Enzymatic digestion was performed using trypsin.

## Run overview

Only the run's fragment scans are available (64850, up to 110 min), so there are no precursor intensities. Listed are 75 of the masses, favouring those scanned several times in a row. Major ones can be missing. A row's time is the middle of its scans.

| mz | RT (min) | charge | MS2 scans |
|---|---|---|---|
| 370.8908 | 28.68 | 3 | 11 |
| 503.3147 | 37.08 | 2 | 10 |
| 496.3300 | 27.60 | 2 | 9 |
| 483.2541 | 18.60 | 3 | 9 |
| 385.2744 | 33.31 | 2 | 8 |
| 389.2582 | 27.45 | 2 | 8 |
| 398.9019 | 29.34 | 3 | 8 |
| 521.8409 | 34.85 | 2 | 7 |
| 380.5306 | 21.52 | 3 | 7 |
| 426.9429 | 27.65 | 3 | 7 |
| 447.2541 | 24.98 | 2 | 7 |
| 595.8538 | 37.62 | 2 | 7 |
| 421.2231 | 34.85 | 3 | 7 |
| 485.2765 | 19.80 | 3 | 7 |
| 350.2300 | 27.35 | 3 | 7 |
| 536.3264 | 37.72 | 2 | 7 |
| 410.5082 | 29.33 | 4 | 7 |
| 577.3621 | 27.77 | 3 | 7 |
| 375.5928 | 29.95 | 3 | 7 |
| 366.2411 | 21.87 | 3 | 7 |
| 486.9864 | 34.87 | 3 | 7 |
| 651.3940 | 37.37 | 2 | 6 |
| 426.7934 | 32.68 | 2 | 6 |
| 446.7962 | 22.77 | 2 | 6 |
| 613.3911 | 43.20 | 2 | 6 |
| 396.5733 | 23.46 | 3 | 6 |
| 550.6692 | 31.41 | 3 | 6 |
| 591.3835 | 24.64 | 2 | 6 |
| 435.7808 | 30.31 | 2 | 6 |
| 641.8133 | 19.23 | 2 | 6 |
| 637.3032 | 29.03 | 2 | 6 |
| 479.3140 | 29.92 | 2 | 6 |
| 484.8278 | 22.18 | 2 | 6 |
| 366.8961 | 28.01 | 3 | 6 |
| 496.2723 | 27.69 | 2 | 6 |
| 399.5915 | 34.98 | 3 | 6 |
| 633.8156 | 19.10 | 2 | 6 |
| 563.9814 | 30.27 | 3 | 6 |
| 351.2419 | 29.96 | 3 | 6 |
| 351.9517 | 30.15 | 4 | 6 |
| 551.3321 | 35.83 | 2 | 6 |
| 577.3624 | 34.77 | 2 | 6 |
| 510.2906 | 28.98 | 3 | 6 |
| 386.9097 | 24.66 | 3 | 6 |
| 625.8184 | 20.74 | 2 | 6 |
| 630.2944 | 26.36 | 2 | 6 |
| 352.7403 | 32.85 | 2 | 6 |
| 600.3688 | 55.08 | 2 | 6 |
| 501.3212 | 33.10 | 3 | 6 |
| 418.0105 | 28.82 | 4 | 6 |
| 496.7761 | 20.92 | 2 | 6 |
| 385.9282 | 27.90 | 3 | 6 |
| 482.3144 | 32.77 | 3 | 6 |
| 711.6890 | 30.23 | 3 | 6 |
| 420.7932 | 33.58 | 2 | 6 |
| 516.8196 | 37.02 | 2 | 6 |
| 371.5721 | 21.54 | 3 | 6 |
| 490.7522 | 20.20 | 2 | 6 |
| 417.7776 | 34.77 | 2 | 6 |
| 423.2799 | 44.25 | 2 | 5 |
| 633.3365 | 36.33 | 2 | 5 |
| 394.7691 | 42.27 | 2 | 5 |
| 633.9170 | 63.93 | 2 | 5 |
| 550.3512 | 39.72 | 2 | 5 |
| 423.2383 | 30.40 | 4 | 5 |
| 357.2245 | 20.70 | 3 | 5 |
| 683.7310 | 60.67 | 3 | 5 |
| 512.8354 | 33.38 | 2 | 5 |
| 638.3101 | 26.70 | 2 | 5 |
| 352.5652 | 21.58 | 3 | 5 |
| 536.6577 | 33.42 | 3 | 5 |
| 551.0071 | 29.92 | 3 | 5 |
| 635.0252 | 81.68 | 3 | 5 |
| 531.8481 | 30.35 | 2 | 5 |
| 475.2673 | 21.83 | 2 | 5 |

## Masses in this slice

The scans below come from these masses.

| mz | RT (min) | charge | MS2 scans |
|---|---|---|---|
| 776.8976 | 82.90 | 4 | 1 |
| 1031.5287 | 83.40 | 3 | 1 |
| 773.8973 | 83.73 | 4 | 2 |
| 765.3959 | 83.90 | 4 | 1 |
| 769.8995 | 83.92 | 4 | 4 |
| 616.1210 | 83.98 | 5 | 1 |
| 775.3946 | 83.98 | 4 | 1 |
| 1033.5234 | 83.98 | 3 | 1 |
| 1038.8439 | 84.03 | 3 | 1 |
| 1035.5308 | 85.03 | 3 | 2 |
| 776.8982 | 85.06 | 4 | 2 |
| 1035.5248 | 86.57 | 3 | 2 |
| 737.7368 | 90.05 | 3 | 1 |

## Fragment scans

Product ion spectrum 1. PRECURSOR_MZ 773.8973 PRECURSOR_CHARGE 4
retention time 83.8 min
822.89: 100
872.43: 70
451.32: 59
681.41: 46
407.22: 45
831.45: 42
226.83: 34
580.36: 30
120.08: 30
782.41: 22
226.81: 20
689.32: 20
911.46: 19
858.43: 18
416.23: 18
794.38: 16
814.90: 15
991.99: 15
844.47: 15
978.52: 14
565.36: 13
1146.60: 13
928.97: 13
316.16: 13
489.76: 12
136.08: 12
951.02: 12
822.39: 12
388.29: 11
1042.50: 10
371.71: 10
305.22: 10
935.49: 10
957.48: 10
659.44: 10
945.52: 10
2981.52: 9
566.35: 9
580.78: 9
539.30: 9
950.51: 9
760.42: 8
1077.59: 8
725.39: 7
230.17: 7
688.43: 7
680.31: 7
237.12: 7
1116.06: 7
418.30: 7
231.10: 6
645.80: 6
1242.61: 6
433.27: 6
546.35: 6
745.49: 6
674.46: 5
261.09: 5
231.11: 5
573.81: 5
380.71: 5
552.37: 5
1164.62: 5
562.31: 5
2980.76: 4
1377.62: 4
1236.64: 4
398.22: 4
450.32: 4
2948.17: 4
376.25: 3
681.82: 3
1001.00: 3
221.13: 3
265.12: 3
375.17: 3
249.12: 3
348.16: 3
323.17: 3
Candidate sequences: not identified

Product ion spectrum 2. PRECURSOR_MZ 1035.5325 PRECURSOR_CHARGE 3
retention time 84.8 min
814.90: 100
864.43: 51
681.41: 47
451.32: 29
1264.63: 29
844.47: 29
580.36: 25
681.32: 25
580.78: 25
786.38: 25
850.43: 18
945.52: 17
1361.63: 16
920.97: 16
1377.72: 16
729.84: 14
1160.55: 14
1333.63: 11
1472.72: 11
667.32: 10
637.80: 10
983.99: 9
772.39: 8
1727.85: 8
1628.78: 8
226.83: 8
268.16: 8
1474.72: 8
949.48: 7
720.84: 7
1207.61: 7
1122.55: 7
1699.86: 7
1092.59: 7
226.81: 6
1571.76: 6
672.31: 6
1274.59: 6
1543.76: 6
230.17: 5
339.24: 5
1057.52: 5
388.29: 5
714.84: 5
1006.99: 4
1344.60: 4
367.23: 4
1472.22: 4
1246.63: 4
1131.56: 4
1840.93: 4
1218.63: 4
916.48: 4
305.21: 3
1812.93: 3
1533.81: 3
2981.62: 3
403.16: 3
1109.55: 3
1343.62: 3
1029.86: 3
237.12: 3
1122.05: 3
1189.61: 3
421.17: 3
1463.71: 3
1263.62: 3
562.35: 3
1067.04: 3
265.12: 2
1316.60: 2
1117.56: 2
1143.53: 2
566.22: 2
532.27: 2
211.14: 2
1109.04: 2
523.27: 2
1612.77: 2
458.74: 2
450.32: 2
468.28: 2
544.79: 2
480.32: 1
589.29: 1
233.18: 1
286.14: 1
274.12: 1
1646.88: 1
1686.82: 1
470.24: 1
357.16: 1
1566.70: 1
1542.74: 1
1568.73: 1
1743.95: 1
Candidate sequences:
1. [+304.2071]-YRYEEDNSPLGVIGS[+27.9949]FTYTEK[+304.2071] (90%)
Assignments:
m/z 211.14: int PL
m/z 237.12: int TY-CO
m/z 265.12: int TY
m/z 268.16: int PLG
m/z 286.14: int IGS[+27.9949]
m/z 305.21: intact tag
m/z 367.23: int PLGV
m/z 421.17: int GS[+27.9949]FT
m/z 451.32: y1
m/z 458.74: b4^2
m/z 468.28: b1
m/z 480.32: int PLGVI
m/z 523.27: b5^2
m/z 562.35: y2-H2O
m/z 580.36: y2
m/z 580.78: b6^2
m/z 637.80: b7^2
m/z 672.31: b8-H2O^2
m/z 681.32: b8^2
m/z 681.41: y3
m/z 720.84: b9-H2O^2
m/z 729.84: b9^2
m/z 786.38: b10^2
m/z 814.90: b11^2
m/z 844.47: y4
m/z 864.43: b12^2
m/z 916.48: b4
m/z 920.97: b13^2
m/z 945.52: y5
m/z 949.48: b14^2
m/z 1006.99: b15^2
m/z 1029.86: precursor-NH3^3
m/z 1092.59: y6
m/z 1122.05: b17-H2O^2
m/z 1122.55: b17-H2O^2 isotope
m/z 1143.53: b6-NH3
m/z 1160.55: b6
m/z 1189.61: y7-H2O
m/z 1207.61: y7
m/z 1246.63: y8-H2O
m/z 1264.63: y8
m/z 1274.59: b7
m/z 1333.63: a8
m/z 1343.62: b8-H2O
m/z 1344.60: b8-NH3
m/z 1361.63: b8
m/z 1377.72: y9
m/z 1533.81: y11
m/z 1543.76: a10
m/z 1571.76: b10
m/z 1628.78: b11
m/z 1646.88: y12
m/z 1699.86: a12
m/z 1727.85: b12
m/z 1743.95: y13
m/z 1812.93: a13
m/z 1840.93: b13

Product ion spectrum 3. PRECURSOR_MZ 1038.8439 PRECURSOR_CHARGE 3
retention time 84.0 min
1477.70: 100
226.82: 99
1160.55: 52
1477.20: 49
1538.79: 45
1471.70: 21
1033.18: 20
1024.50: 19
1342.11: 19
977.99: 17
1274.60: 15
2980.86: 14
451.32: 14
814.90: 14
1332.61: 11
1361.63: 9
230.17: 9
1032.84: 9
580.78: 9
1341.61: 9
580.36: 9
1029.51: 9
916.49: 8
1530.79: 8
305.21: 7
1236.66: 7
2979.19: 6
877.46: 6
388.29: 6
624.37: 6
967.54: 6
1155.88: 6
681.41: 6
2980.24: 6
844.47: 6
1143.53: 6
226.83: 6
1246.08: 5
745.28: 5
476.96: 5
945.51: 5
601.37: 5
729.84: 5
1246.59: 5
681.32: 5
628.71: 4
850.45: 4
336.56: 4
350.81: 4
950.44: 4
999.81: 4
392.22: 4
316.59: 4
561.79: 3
Candidate sequences: unknown

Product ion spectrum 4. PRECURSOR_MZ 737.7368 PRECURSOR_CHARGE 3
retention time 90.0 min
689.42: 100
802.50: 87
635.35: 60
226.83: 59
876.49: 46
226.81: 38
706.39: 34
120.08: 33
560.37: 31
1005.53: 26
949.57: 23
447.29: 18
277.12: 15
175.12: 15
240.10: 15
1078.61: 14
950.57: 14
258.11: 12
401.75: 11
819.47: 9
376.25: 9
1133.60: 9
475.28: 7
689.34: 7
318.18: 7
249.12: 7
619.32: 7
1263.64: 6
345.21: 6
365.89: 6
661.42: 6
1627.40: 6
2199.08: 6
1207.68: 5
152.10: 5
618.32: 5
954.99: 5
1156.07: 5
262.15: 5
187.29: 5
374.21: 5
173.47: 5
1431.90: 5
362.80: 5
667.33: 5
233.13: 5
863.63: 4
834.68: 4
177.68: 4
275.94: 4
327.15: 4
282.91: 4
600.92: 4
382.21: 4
Candidate sequences:
1. [+304.2071]-AALELFEQEGLAPYLSR (99%)
Assignments:
m/z 120.08: imm. F
m/z 175.12: y1
m/z 240.10: int EQ-H2O
m/z 249.12: int FE-CO
m/z 258.11: int EQ
m/z 262.15: y2
m/z 277.12: int FE
m/z 318.18: y5^2
m/z 374.21: int PYL
m/z 376.25: b1
m/z 447.29: b2
m/z 560.37: b3
m/z 618.32: y5-NH3
m/z 635.35: y5
m/z 661.42: a4
m/z 689.42: b4
m/z 706.39: y6
m/z 802.50: b5
m/z 819.47: y7
m/z 876.49: y8
m/z 949.57: b6
m/z 1005.53: y9
m/z 1078.61: b7
m/z 1133.60: y10

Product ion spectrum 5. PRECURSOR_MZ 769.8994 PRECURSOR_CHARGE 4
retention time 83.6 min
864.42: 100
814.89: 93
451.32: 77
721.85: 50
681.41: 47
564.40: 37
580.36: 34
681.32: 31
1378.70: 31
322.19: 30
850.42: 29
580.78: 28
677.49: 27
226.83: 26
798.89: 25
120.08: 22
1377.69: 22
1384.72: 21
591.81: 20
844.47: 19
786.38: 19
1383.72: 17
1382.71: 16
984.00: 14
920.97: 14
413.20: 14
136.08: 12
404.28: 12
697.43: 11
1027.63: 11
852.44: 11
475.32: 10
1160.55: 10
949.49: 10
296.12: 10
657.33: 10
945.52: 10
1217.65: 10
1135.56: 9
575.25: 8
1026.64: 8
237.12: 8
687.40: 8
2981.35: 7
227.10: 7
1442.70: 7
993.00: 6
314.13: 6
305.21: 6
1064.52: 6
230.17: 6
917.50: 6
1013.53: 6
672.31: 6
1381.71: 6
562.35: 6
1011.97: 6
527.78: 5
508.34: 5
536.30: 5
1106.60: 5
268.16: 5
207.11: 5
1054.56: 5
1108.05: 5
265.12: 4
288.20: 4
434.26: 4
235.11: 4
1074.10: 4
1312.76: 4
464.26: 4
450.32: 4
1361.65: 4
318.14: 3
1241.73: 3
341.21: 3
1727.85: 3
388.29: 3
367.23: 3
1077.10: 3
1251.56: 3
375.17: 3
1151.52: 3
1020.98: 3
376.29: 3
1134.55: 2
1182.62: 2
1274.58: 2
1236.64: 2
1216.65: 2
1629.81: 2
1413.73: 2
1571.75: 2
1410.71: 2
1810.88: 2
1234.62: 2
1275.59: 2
Relative to scan 2, the neutral mass is about 28.01 Da lighter. Recurring here: scan 2's b12^2, b13^2, b14^2, y1, y2, y3, y4 and y5. Shifted by that mass, divided by the ion's charge: that scan's b15^2 to 993.00, y8 to 1236.64.
Candidate sequences:
1. [+304.2071]-YRYEEDNSPLGVIGSFTYTEK[+304.2071] (99%)
Assignments:
m/z 120.08: imm. F
m/z 136.08: imm. Y
m/z 207.11: int SF-CO
m/z 235.11: int SF
m/z 237.12: int TY-CO
m/z 265.12: int TY
m/z 268.16: int PLG
m/z 305.21: intact tag
m/z 341.21: y3^2
m/z 367.23: int PLGV
m/z 451.32: y1
m/z 464.26: y5-H2O^2
m/z 562.35: y2-H2O
m/z 580.36: y2
m/z 580.78: b6^2
m/z 672.31: b8-H2O^2
m/z 681.32: b8^2
m/z 681.41: y3
m/z 786.38: b10^2
m/z 814.89: b11^2
m/z 844.47: y4
m/z 864.42: b12^2
m/z 920.97: b13^2
m/z 945.52: y5
m/z 949.49: b14^2
m/z 984.00: b15-H2O^2
m/z 993.00: b15^2
m/z 1108.05: b17-H2O^2
m/z 1160.55: b6
m/z 1236.64: y8
m/z 1571.75: b10
m/z 1727.85: b12

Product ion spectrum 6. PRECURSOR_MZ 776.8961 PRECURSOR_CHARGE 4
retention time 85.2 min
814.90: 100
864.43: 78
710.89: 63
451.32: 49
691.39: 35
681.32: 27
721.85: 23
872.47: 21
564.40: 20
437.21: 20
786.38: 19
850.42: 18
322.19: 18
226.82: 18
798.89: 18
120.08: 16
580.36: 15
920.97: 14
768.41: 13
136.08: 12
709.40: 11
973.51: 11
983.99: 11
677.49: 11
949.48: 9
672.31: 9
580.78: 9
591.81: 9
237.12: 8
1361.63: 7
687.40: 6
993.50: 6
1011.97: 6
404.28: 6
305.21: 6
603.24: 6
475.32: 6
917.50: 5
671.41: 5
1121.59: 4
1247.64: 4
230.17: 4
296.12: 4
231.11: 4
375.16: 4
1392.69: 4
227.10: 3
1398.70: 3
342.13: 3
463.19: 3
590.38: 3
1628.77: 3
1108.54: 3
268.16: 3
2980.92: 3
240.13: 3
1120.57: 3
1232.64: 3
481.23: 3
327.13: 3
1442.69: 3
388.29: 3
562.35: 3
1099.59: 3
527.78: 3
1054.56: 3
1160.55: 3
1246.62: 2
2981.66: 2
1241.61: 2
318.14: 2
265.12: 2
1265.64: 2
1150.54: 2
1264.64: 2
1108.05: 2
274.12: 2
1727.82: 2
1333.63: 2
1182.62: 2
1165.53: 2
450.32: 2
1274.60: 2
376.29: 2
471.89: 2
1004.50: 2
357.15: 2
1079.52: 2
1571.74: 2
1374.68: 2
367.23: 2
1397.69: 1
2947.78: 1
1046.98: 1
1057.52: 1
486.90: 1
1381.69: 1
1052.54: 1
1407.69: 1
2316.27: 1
Same neutral mass as scan 2, at another charge and at about the same time. A modification may sit on another residue here, which would move the fragments between the two sites. The peaks in common include that scan's b11, b11^2, b12^2, b13^2, b14^2, y1, y2 and y8.
Candidate sequences:
1. [+304.2071]-YRYEEDNSPLGVIGSFTYT[+27.9949]EK[+304.2071] (90%)
Assignments:
m/z 120.08: imm. F
m/z 136.08: imm. Y
m/z 237.12: int TY-CO
m/z 265.12: int TY
m/z 268.16: int PLG
m/z 305.21: intact tag
m/z 367.23: int PLGV
m/z 451.32: y1
m/z 562.35: y2-H2O
m/z 580.36: y2
m/z 580.78: b6^2
m/z 672.31: b8-H2O^2
m/z 681.32: b8^2
m/z 691.39: y3-H2O
m/z 709.40: y3
m/z 786.38: b10^2
m/z 814.90: b11^2
m/z 864.43: b12^2
m/z 872.47: y4
m/z 920.97: b13^2
m/z 949.48: b14^2
m/z 973.51: y5
m/z 983.99: b15-H2O^2
m/z 1057.52: b16-H2O^2
m/z 1108.05: b17-H2O^2
m/z 1108.54: b17-NH3^2
m/z 1120.57: y6
m/z 1160.55: b6
m/z 1246.62: y8-H2O
m/z 1264.64: y8
m/z 1265.64: y8 isotope
m/z 1274.60: b7
m/z 1333.63: a8
m/z 1361.63: b8
m/z 1628.77: b11

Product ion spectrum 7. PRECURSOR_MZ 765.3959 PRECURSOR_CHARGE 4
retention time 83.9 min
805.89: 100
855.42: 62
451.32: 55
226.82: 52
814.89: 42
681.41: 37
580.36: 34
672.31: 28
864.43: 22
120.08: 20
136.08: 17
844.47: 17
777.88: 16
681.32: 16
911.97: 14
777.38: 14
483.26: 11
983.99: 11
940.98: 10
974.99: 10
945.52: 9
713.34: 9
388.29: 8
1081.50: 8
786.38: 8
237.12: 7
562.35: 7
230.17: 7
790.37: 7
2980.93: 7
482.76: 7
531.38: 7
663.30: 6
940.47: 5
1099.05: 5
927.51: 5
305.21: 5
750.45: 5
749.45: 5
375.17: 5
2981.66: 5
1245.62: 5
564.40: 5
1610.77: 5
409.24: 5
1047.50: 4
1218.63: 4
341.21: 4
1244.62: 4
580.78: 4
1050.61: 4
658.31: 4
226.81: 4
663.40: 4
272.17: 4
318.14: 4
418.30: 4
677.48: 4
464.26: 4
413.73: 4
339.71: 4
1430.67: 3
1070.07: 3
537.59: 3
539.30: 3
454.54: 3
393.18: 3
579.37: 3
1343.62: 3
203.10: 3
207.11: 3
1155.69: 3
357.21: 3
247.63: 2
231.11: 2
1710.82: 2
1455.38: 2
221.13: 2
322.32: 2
Candidate sequences: not identified

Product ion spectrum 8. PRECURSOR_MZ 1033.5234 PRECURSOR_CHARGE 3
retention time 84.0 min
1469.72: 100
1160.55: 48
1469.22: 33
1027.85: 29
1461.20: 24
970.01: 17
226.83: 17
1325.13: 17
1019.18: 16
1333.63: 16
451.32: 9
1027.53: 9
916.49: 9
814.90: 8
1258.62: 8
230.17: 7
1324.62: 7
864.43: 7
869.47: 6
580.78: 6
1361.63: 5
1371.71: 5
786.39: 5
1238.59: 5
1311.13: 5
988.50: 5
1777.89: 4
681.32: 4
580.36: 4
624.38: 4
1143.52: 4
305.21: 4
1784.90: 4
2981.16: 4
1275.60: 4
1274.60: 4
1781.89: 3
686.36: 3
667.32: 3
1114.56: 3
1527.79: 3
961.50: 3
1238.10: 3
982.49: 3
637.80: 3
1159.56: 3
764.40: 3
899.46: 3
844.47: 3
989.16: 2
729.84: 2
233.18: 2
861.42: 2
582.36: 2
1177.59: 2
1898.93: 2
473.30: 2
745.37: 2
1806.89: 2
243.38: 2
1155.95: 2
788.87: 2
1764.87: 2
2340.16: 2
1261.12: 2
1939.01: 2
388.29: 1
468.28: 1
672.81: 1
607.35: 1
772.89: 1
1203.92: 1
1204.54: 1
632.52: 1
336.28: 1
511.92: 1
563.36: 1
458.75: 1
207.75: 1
Candidate sequences: not identified

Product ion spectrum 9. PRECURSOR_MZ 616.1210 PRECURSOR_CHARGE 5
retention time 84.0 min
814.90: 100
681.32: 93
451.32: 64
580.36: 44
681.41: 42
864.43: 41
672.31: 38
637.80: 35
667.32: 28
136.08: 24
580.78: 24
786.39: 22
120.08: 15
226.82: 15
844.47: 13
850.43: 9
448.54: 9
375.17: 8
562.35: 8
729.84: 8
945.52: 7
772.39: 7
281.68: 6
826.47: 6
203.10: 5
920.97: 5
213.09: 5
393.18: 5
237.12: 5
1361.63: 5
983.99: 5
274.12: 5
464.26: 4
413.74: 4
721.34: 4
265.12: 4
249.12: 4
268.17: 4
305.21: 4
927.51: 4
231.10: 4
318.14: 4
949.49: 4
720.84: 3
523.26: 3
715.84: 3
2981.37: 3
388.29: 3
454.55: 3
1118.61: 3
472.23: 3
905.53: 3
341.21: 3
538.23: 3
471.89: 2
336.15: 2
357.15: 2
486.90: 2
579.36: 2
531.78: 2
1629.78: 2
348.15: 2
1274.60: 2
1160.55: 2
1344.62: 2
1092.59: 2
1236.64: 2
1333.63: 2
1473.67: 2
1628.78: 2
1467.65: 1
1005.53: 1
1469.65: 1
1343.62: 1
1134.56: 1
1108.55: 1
The same neutral mass as scan 5, in a different charge state and at about the same time. The peaks in common include that scan's b14^2, y1, y2, y3, y3^2, y4, y5 and y8.
Candidate sequences:
1. [+304.2071]-YRYEEDNSPLGVIGSFTYTEK[+304.2071] (99%)
Assignments:
m/z 120.08: imm. F
m/z 136.08: imm. Y
m/z 203.10: int TE-CO
m/z 213.09: int TE-H2O
m/z 231.10: int TE
m/z 237.12: int TY-CO
m/z 249.12: int FT
m/z 265.12: int TY
m/z 268.17: int PLG
m/z 281.68: y2-H2O^2
m/z 305.21: intact tag
m/z 318.14: int SFT-H2O
m/z 336.15: int SFT
m/z 341.21: y3^2
m/z 393.18: int GSFT
m/z 413.74: y4-H2O^2
m/z 451.32: y1
m/z 464.26: y5-H2O^2
m/z 523.26: b5^2
m/z 562.35: y2-H2O
m/z 580.36: y2
m/z 580.78: b6^2
m/z 637.80: b7^2
m/z 672.31: b8-H2O^2
m/z 681.32: b8^2
m/z 681.41: y3
m/z 720.84: b9-H2O^2
m/z 721.34: b9-H2O^2 isotope
m/z 729.84: b9^2
m/z 786.39: b10^2
m/z 814.90: b11^2
m/z 826.47: y4-H2O
m/z 844.47: y4
m/z 864.43: b12^2
m/z 920.97: b13^2
m/z 927.51: y5-H2O
m/z 945.52: y5
m/z 949.49: b14^2
m/z 983.99: b15-H2O^2
m/z 1092.59: y6
m/z 1108.55: b17-NH3^2
m/z 1160.55: b6
m/z 1236.64: y8
m/z 1274.60: b7
m/z 1333.63: a8
m/z 1343.62: b8-H2O
m/z 1344.62: b8-H2O isotope
m/z 1361.63: b8
m/z 1628.78: b11
m/z 1629.78: b11 isotope

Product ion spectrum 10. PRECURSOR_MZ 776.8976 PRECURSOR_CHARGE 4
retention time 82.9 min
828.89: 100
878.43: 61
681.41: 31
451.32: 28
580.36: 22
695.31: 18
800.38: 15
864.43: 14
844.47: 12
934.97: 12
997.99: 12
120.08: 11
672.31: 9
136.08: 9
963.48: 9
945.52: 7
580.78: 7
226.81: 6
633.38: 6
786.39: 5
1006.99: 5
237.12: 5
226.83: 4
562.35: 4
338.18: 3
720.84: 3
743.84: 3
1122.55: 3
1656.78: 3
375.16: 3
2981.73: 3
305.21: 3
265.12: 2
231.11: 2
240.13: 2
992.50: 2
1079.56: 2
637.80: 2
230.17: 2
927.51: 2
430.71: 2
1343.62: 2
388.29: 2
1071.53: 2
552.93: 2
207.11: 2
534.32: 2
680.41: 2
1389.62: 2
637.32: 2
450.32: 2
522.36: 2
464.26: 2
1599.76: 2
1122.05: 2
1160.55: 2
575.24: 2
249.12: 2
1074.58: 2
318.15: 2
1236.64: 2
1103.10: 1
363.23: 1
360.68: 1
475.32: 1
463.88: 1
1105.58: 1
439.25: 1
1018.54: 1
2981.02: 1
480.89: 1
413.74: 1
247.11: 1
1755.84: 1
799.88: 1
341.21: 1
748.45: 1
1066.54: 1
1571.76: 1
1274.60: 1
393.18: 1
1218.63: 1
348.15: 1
Same precursor as scan 6, but 2 min earlier. A modification may sit on another residue here, which would move the fragments between the two sites. Recurring here: scan 6's b6, b6^2, b7, y1 and y2.
Candidate sequences:
1. [+304.2071]-YRYEEDNS[+27.9949]PLGVIGSFTYTEK[+304.2071] (90%)
Assignments:
m/z 120.08: imm. F
m/z 136.08: imm. Y
m/z 231.11: int FT-H2O
m/z 237.12: int TY-CO
m/z 247.11: int TY-H2O
m/z 249.12: int FT
m/z 265.12: int TY
m/z 305.21: intact tag
m/z 341.21: y3^2
m/z 393.18: int GSFT
m/z 413.74: y4-H2O^2
m/z 451.32: y1
m/z 464.26: y5-H2O^2
m/z 562.35: y2-H2O
m/z 580.36: y2
m/z 580.78: b6^2
m/z 637.80: b7^2
m/z 681.41: y3
m/z 695.31: b8^2
m/z 743.84: b9^2
m/z 800.38: b10^2
m/z 828.89: b11^2
m/z 844.47: y4
m/z 878.43: b12^2
m/z 927.51: y5-H2O
m/z 934.97: b13^2
m/z 945.52: y5
m/z 963.48: b14^2
m/z 997.99: b15-H2O^2
m/z 1006.99: b15^2
m/z 1071.53: b16-H2O^2
m/z 1074.58: y6-H2O
m/z 1122.05: b17-H2O^2
m/z 1122.55: b17-NH3^2
m/z 1160.55: b6
m/z 1218.63: y8-H2O
m/z 1236.64: y8
m/z 1274.60: b7
m/z 1389.62: b8
m/z 1571.76: a10
m/z 1599.76: b10
m/z 1656.78: b11
m/z 1755.84: b12

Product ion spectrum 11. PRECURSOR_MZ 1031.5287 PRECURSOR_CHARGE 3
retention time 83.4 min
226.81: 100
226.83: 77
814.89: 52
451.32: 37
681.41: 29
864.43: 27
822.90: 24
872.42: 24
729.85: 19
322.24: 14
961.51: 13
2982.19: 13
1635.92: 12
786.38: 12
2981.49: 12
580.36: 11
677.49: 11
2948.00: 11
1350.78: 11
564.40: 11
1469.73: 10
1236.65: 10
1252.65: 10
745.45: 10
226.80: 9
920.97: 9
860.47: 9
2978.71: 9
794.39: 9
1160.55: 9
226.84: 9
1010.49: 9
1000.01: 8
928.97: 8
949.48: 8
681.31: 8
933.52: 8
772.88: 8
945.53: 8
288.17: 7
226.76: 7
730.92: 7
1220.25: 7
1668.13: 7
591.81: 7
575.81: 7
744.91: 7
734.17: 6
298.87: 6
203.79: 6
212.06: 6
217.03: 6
Candidate sequences: not identified

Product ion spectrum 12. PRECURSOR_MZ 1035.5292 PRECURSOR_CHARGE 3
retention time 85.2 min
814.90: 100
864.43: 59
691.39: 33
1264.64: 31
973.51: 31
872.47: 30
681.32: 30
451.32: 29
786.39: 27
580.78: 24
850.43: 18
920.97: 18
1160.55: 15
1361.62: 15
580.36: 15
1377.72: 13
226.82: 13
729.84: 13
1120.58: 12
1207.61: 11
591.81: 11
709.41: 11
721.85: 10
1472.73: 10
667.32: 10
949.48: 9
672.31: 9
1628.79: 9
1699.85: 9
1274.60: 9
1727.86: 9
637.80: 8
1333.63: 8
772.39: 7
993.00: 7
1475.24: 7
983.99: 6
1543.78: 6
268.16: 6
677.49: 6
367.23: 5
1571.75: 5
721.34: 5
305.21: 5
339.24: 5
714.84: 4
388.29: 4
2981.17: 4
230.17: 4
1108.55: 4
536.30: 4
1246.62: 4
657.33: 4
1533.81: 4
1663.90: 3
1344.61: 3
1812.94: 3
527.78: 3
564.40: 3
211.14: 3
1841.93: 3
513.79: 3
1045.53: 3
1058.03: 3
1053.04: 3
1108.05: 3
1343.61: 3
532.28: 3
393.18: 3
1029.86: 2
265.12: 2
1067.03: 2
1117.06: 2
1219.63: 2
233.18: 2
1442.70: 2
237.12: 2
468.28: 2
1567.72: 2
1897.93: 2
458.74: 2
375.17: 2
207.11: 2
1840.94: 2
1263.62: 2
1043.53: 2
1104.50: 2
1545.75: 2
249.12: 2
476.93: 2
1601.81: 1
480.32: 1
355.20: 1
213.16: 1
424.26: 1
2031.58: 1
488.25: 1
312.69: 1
The same neutral mass as scan 10, at another charge, but 2 min later. A modification may sit on another residue here, which would move the fragments between the two sites. Recurring here: scan 10's b6, b6^2, b7, b7^2, y1 and y2.
Candidate sequences:
1. [+304.2071]-YRYEEDNSPLGVIGSFTYT[+27.9949]EK[+304.2071] (90%)
Assignments:
m/z 211.14: int PL
m/z 213.16: int VI
m/z 237.12: int TY-CO
m/z 249.12: int FT
m/z 265.12: int TY
m/z 268.16: int PLG
m/z 305.21: intact tag
m/z 312.69: b2^2
m/z 355.20: int SPLG
m/z 367.23: int PLGV
m/z 393.18: int GSFT
m/z 451.32: y1
m/z 458.74: b4^2
m/z 468.28: b1
m/z 480.32: int PLGVI
m/z 580.36: y2
m/z 580.78: b6^2
m/z 637.80: b7^2
m/z 672.31: b8-H2O^2
m/z 681.32: b8^2
m/z 691.39: y3-H2O
m/z 709.41: y3
m/z 721.34: b9-NH3^2
m/z 729.84: b9^2
m/z 786.39: b10^2
m/z 814.90: b11^2
m/z 864.43: b12^2
m/z 872.47: y4
m/z 920.97: b13^2
m/z 949.48: b14^2
m/z 973.51: y5
m/z 983.99: b15-H2O^2
m/z 993.00: b15^2
m/z 1045.53: b5
m/z 1058.03: b16-NH3^2
m/z 1108.05: b17-H2O^2
m/z 1108.55: b17-NH3^2
m/z 1117.06: b17^2
m/z 1120.58: y6
m/z 1160.55: b6
m/z 1207.61: y7
m/z 1246.62: y8-H2O
m/z 1264.64: y8
m/z 1274.60: b7
m/z 1333.63: a8
m/z 1343.61: b8-H2O
m/z 1344.61: b8-H2O isotope
m/z 1361.62: b8
m/z 1377.72: y9
m/z 1533.81: y11
m/z 1543.78: a10
m/z 1571.75: b10
m/z 1628.79: b11
m/z 1699.85: a12
m/z 1727.86: b12
m/z 1812.94: a13
m/z 1840.94: b13
m/z 1841.93: b13 isotope

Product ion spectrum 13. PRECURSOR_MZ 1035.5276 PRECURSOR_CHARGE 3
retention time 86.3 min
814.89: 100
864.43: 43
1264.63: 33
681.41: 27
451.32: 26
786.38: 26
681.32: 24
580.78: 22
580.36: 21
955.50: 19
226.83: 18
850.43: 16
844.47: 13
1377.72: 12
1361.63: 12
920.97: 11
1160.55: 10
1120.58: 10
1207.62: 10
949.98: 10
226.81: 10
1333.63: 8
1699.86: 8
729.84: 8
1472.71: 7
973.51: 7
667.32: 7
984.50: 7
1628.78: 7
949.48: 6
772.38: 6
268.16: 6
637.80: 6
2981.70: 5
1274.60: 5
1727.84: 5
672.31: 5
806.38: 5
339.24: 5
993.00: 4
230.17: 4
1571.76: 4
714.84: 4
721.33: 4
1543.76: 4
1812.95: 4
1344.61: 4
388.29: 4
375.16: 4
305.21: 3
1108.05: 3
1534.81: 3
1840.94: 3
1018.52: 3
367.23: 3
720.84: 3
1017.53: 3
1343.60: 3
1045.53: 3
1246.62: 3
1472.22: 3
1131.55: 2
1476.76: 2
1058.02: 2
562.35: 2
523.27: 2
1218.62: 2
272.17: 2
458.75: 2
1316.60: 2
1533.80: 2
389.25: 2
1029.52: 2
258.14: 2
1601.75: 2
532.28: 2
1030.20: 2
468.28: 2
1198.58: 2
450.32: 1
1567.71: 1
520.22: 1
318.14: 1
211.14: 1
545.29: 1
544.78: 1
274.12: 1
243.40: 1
Same neutral mass as scan 10, at another charge, but 3 min later. A modification may sit on another residue here, which would move the fragments between the two sites. Shared peaks include that scan's b6, b6^2, b7, b7^2, y1, y2, y3 and y4.
Candidate sequences:
1. [+304.2071]-YRYEEDNSPLGVIGSFT[+27.9949]YTEK[+304.2071] (90%)
Assignments:
m/z 211.14: int PL
m/z 258.14: int IGS
m/z 268.16: int PLG
m/z 305.21: intact tag
m/z 367.23: int PLGV
m/z 451.32: y1
m/z 458.75: b4^2
m/z 468.28: b1
m/z 523.27: b5^2
m/z 562.35: y2-H2O
m/z 580.36: y2
m/z 580.78: b6^2
m/z 637.80: b7^2
m/z 672.31: b8-H2O^2
m/z 681.32: b8^2
m/z 681.41: y3
m/z 720.84: b9-H2O^2
m/z 721.33: b9-NH3^2
m/z 729.84: b9^2
m/z 786.38: b10^2
m/z 806.38: b11-NH3^2
m/z 814.89: b11^2
m/z 844.47: y4
m/z 864.43: b12^2
m/z 920.97: b13^2
m/z 949.48: b14^2
m/z 949.98: b14^2 isotope
m/z 955.50: y5-H2O
m/z 973.51: y5
m/z 993.00: b15^2
m/z 1017.53: a5
m/z 1029.52: precursor-H2O^3
m/z 1045.53: b5
m/z 1058.02: b16-NH3^2
m/z 1120.58: y6
m/z 1160.55: b6
m/z 1207.62: y7
m/z 1246.62: y8-H2O
m/z 1264.63: y8
m/z 1274.60: b7
m/z 1333.63: a8
m/z 1343.60: b8-H2O
m/z 1344.61: b8-NH3
m/z 1361.63: b8
m/z 1377.72: y9
m/z 1533.80: y11
m/z 1543.76: a10
m/z 1571.76: b10
m/z 1628.78: b11
m/z 1699.86: a12
m/z 1727.84: b12
m/z 1812.95: a13
m/z 1840.94: b13

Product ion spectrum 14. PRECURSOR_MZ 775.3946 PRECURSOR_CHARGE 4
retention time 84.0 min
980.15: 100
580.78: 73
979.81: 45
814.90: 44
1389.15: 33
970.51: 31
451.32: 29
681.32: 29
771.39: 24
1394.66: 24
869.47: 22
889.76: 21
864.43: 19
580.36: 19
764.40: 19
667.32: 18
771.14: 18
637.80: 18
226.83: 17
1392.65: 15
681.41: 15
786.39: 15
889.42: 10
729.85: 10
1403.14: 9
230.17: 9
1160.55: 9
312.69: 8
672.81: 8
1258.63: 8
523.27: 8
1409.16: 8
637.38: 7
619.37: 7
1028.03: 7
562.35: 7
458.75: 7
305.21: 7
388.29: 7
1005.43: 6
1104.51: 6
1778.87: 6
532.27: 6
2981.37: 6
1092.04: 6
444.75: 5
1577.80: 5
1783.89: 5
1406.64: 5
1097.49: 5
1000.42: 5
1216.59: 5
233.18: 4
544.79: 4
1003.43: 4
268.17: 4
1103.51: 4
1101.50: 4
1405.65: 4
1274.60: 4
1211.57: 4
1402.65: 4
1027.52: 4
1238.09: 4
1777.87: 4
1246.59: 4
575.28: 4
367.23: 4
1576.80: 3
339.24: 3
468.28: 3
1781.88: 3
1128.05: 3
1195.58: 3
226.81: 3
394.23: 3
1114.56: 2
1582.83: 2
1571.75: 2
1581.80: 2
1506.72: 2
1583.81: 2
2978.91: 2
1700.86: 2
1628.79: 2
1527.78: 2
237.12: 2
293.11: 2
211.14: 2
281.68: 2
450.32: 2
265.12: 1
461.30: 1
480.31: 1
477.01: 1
Candidate sequences: unidentified

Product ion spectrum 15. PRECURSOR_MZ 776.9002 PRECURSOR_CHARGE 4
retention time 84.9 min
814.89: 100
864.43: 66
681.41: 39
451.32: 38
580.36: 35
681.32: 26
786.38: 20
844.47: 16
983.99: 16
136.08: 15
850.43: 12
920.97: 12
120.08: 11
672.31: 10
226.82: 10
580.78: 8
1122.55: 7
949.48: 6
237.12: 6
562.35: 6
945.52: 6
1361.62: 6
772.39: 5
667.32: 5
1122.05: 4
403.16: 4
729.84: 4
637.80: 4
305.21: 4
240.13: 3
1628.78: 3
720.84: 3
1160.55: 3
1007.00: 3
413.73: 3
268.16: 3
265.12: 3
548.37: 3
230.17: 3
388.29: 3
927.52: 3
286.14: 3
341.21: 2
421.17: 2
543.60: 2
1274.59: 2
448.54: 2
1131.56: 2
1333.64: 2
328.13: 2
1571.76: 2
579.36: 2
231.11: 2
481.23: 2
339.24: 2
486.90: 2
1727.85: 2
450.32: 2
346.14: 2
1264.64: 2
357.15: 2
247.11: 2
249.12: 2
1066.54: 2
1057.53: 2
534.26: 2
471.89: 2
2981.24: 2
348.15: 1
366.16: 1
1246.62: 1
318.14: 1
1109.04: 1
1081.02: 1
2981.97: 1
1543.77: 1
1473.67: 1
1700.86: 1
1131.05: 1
Same neutral mass as scan 2, in a different charge state and at about the same time. Recurring here: that scan's b14^2, b15^2, y1, y2, y3, y4, y5 and y8.
Candidate sequences:
1. [+304.2071]-YRYEEDNSPLGVIGS[+27.9949]FTYTEK[+304.2071] (90%)
Assignments:
m/z 120.08: imm. F
m/z 136.08: imm. Y
m/z 231.11: int FT-H2O
m/z 237.12: int TY-CO
m/z 247.11: int TY-H2O
m/z 249.12: int FT
m/z 265.12: int TY
m/z 268.16: int PLG
m/z 286.14: int IGS[+27.9949]
m/z 305.21: intact tag
m/z 341.21: y3^2
m/z 348.15: int TYT-H2O
m/z 366.16: int TYT
m/z 413.73: y4-H2O^2
m/z 421.17: int GS[+27.9949]FT
m/z 451.32: y1
m/z 562.35: y2-H2O
m/z 580.36: y2
m/z 580.78: b6^2
m/z 637.80: b7^2
m/z 672.31: b8-H2O^2
m/z 681.32: b8^2
m/z 681.41: y3
m/z 720.84: b9-H2O^2
m/z 729.84: b9^2
m/z 786.38: b10^2
m/z 814.89: b11^2
m/z 844.47: y4
m/z 864.43: b12^2
m/z 920.97: b13^2
m/z 927.52: y5-H2O
m/z 945.52: y5
m/z 949.48: b14^2
m/z 1007.00: b15^2
m/z 1122.05: b17-H2O^2
m/z 1122.55: b17-NH3^2
m/z 1131.05: b17^2
m/z 1131.56: b17^2 isotope
m/z 1160.55: b6
m/z 1246.62: y8-H2O
m/z 1264.64: y8
m/z 1274.59: b7
m/z 1361.62: b8
m/z 1543.77: a10
m/z 1571.76: b10
m/z 1628.78: b11
m/z 1727.85: b12

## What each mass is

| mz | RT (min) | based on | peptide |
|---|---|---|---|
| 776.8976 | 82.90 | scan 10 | [+304.2071]-YRYEEDNS[+27.9949]PLGVIGSFTYTEK[+304.2071] |
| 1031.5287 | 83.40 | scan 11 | not assigned |
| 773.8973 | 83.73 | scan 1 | not assigned |
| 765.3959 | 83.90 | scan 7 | not assigned |
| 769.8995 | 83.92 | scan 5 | [+304.2071]-YRYEEDNSPLGVIGSFTYTEK[+304.2071] |
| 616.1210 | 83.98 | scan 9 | [+304.2071]-YRYEEDNSPLGVIGSFTYTEK[+304.2071] |
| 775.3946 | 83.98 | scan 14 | not assigned |
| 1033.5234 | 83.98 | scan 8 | not assigned |
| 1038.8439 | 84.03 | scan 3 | not assigned |
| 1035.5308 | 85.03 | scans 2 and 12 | [+304.2071]-YRYEEDNSPLGVIGSFTYT[+27.9949]EK[+304.2071] |
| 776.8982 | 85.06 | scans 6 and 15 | [+304.2071]-YRYEEDNSPLGVIGSFTYT[+27.9949]EK[+304.2071] |
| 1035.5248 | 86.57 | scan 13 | [+304.2071]-YRYEEDNSPLGVIGSFT[+27.9949]YTEK[+304.2071] |
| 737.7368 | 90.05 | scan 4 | [+304.2071]-AALELFEQEGLAPYLSR |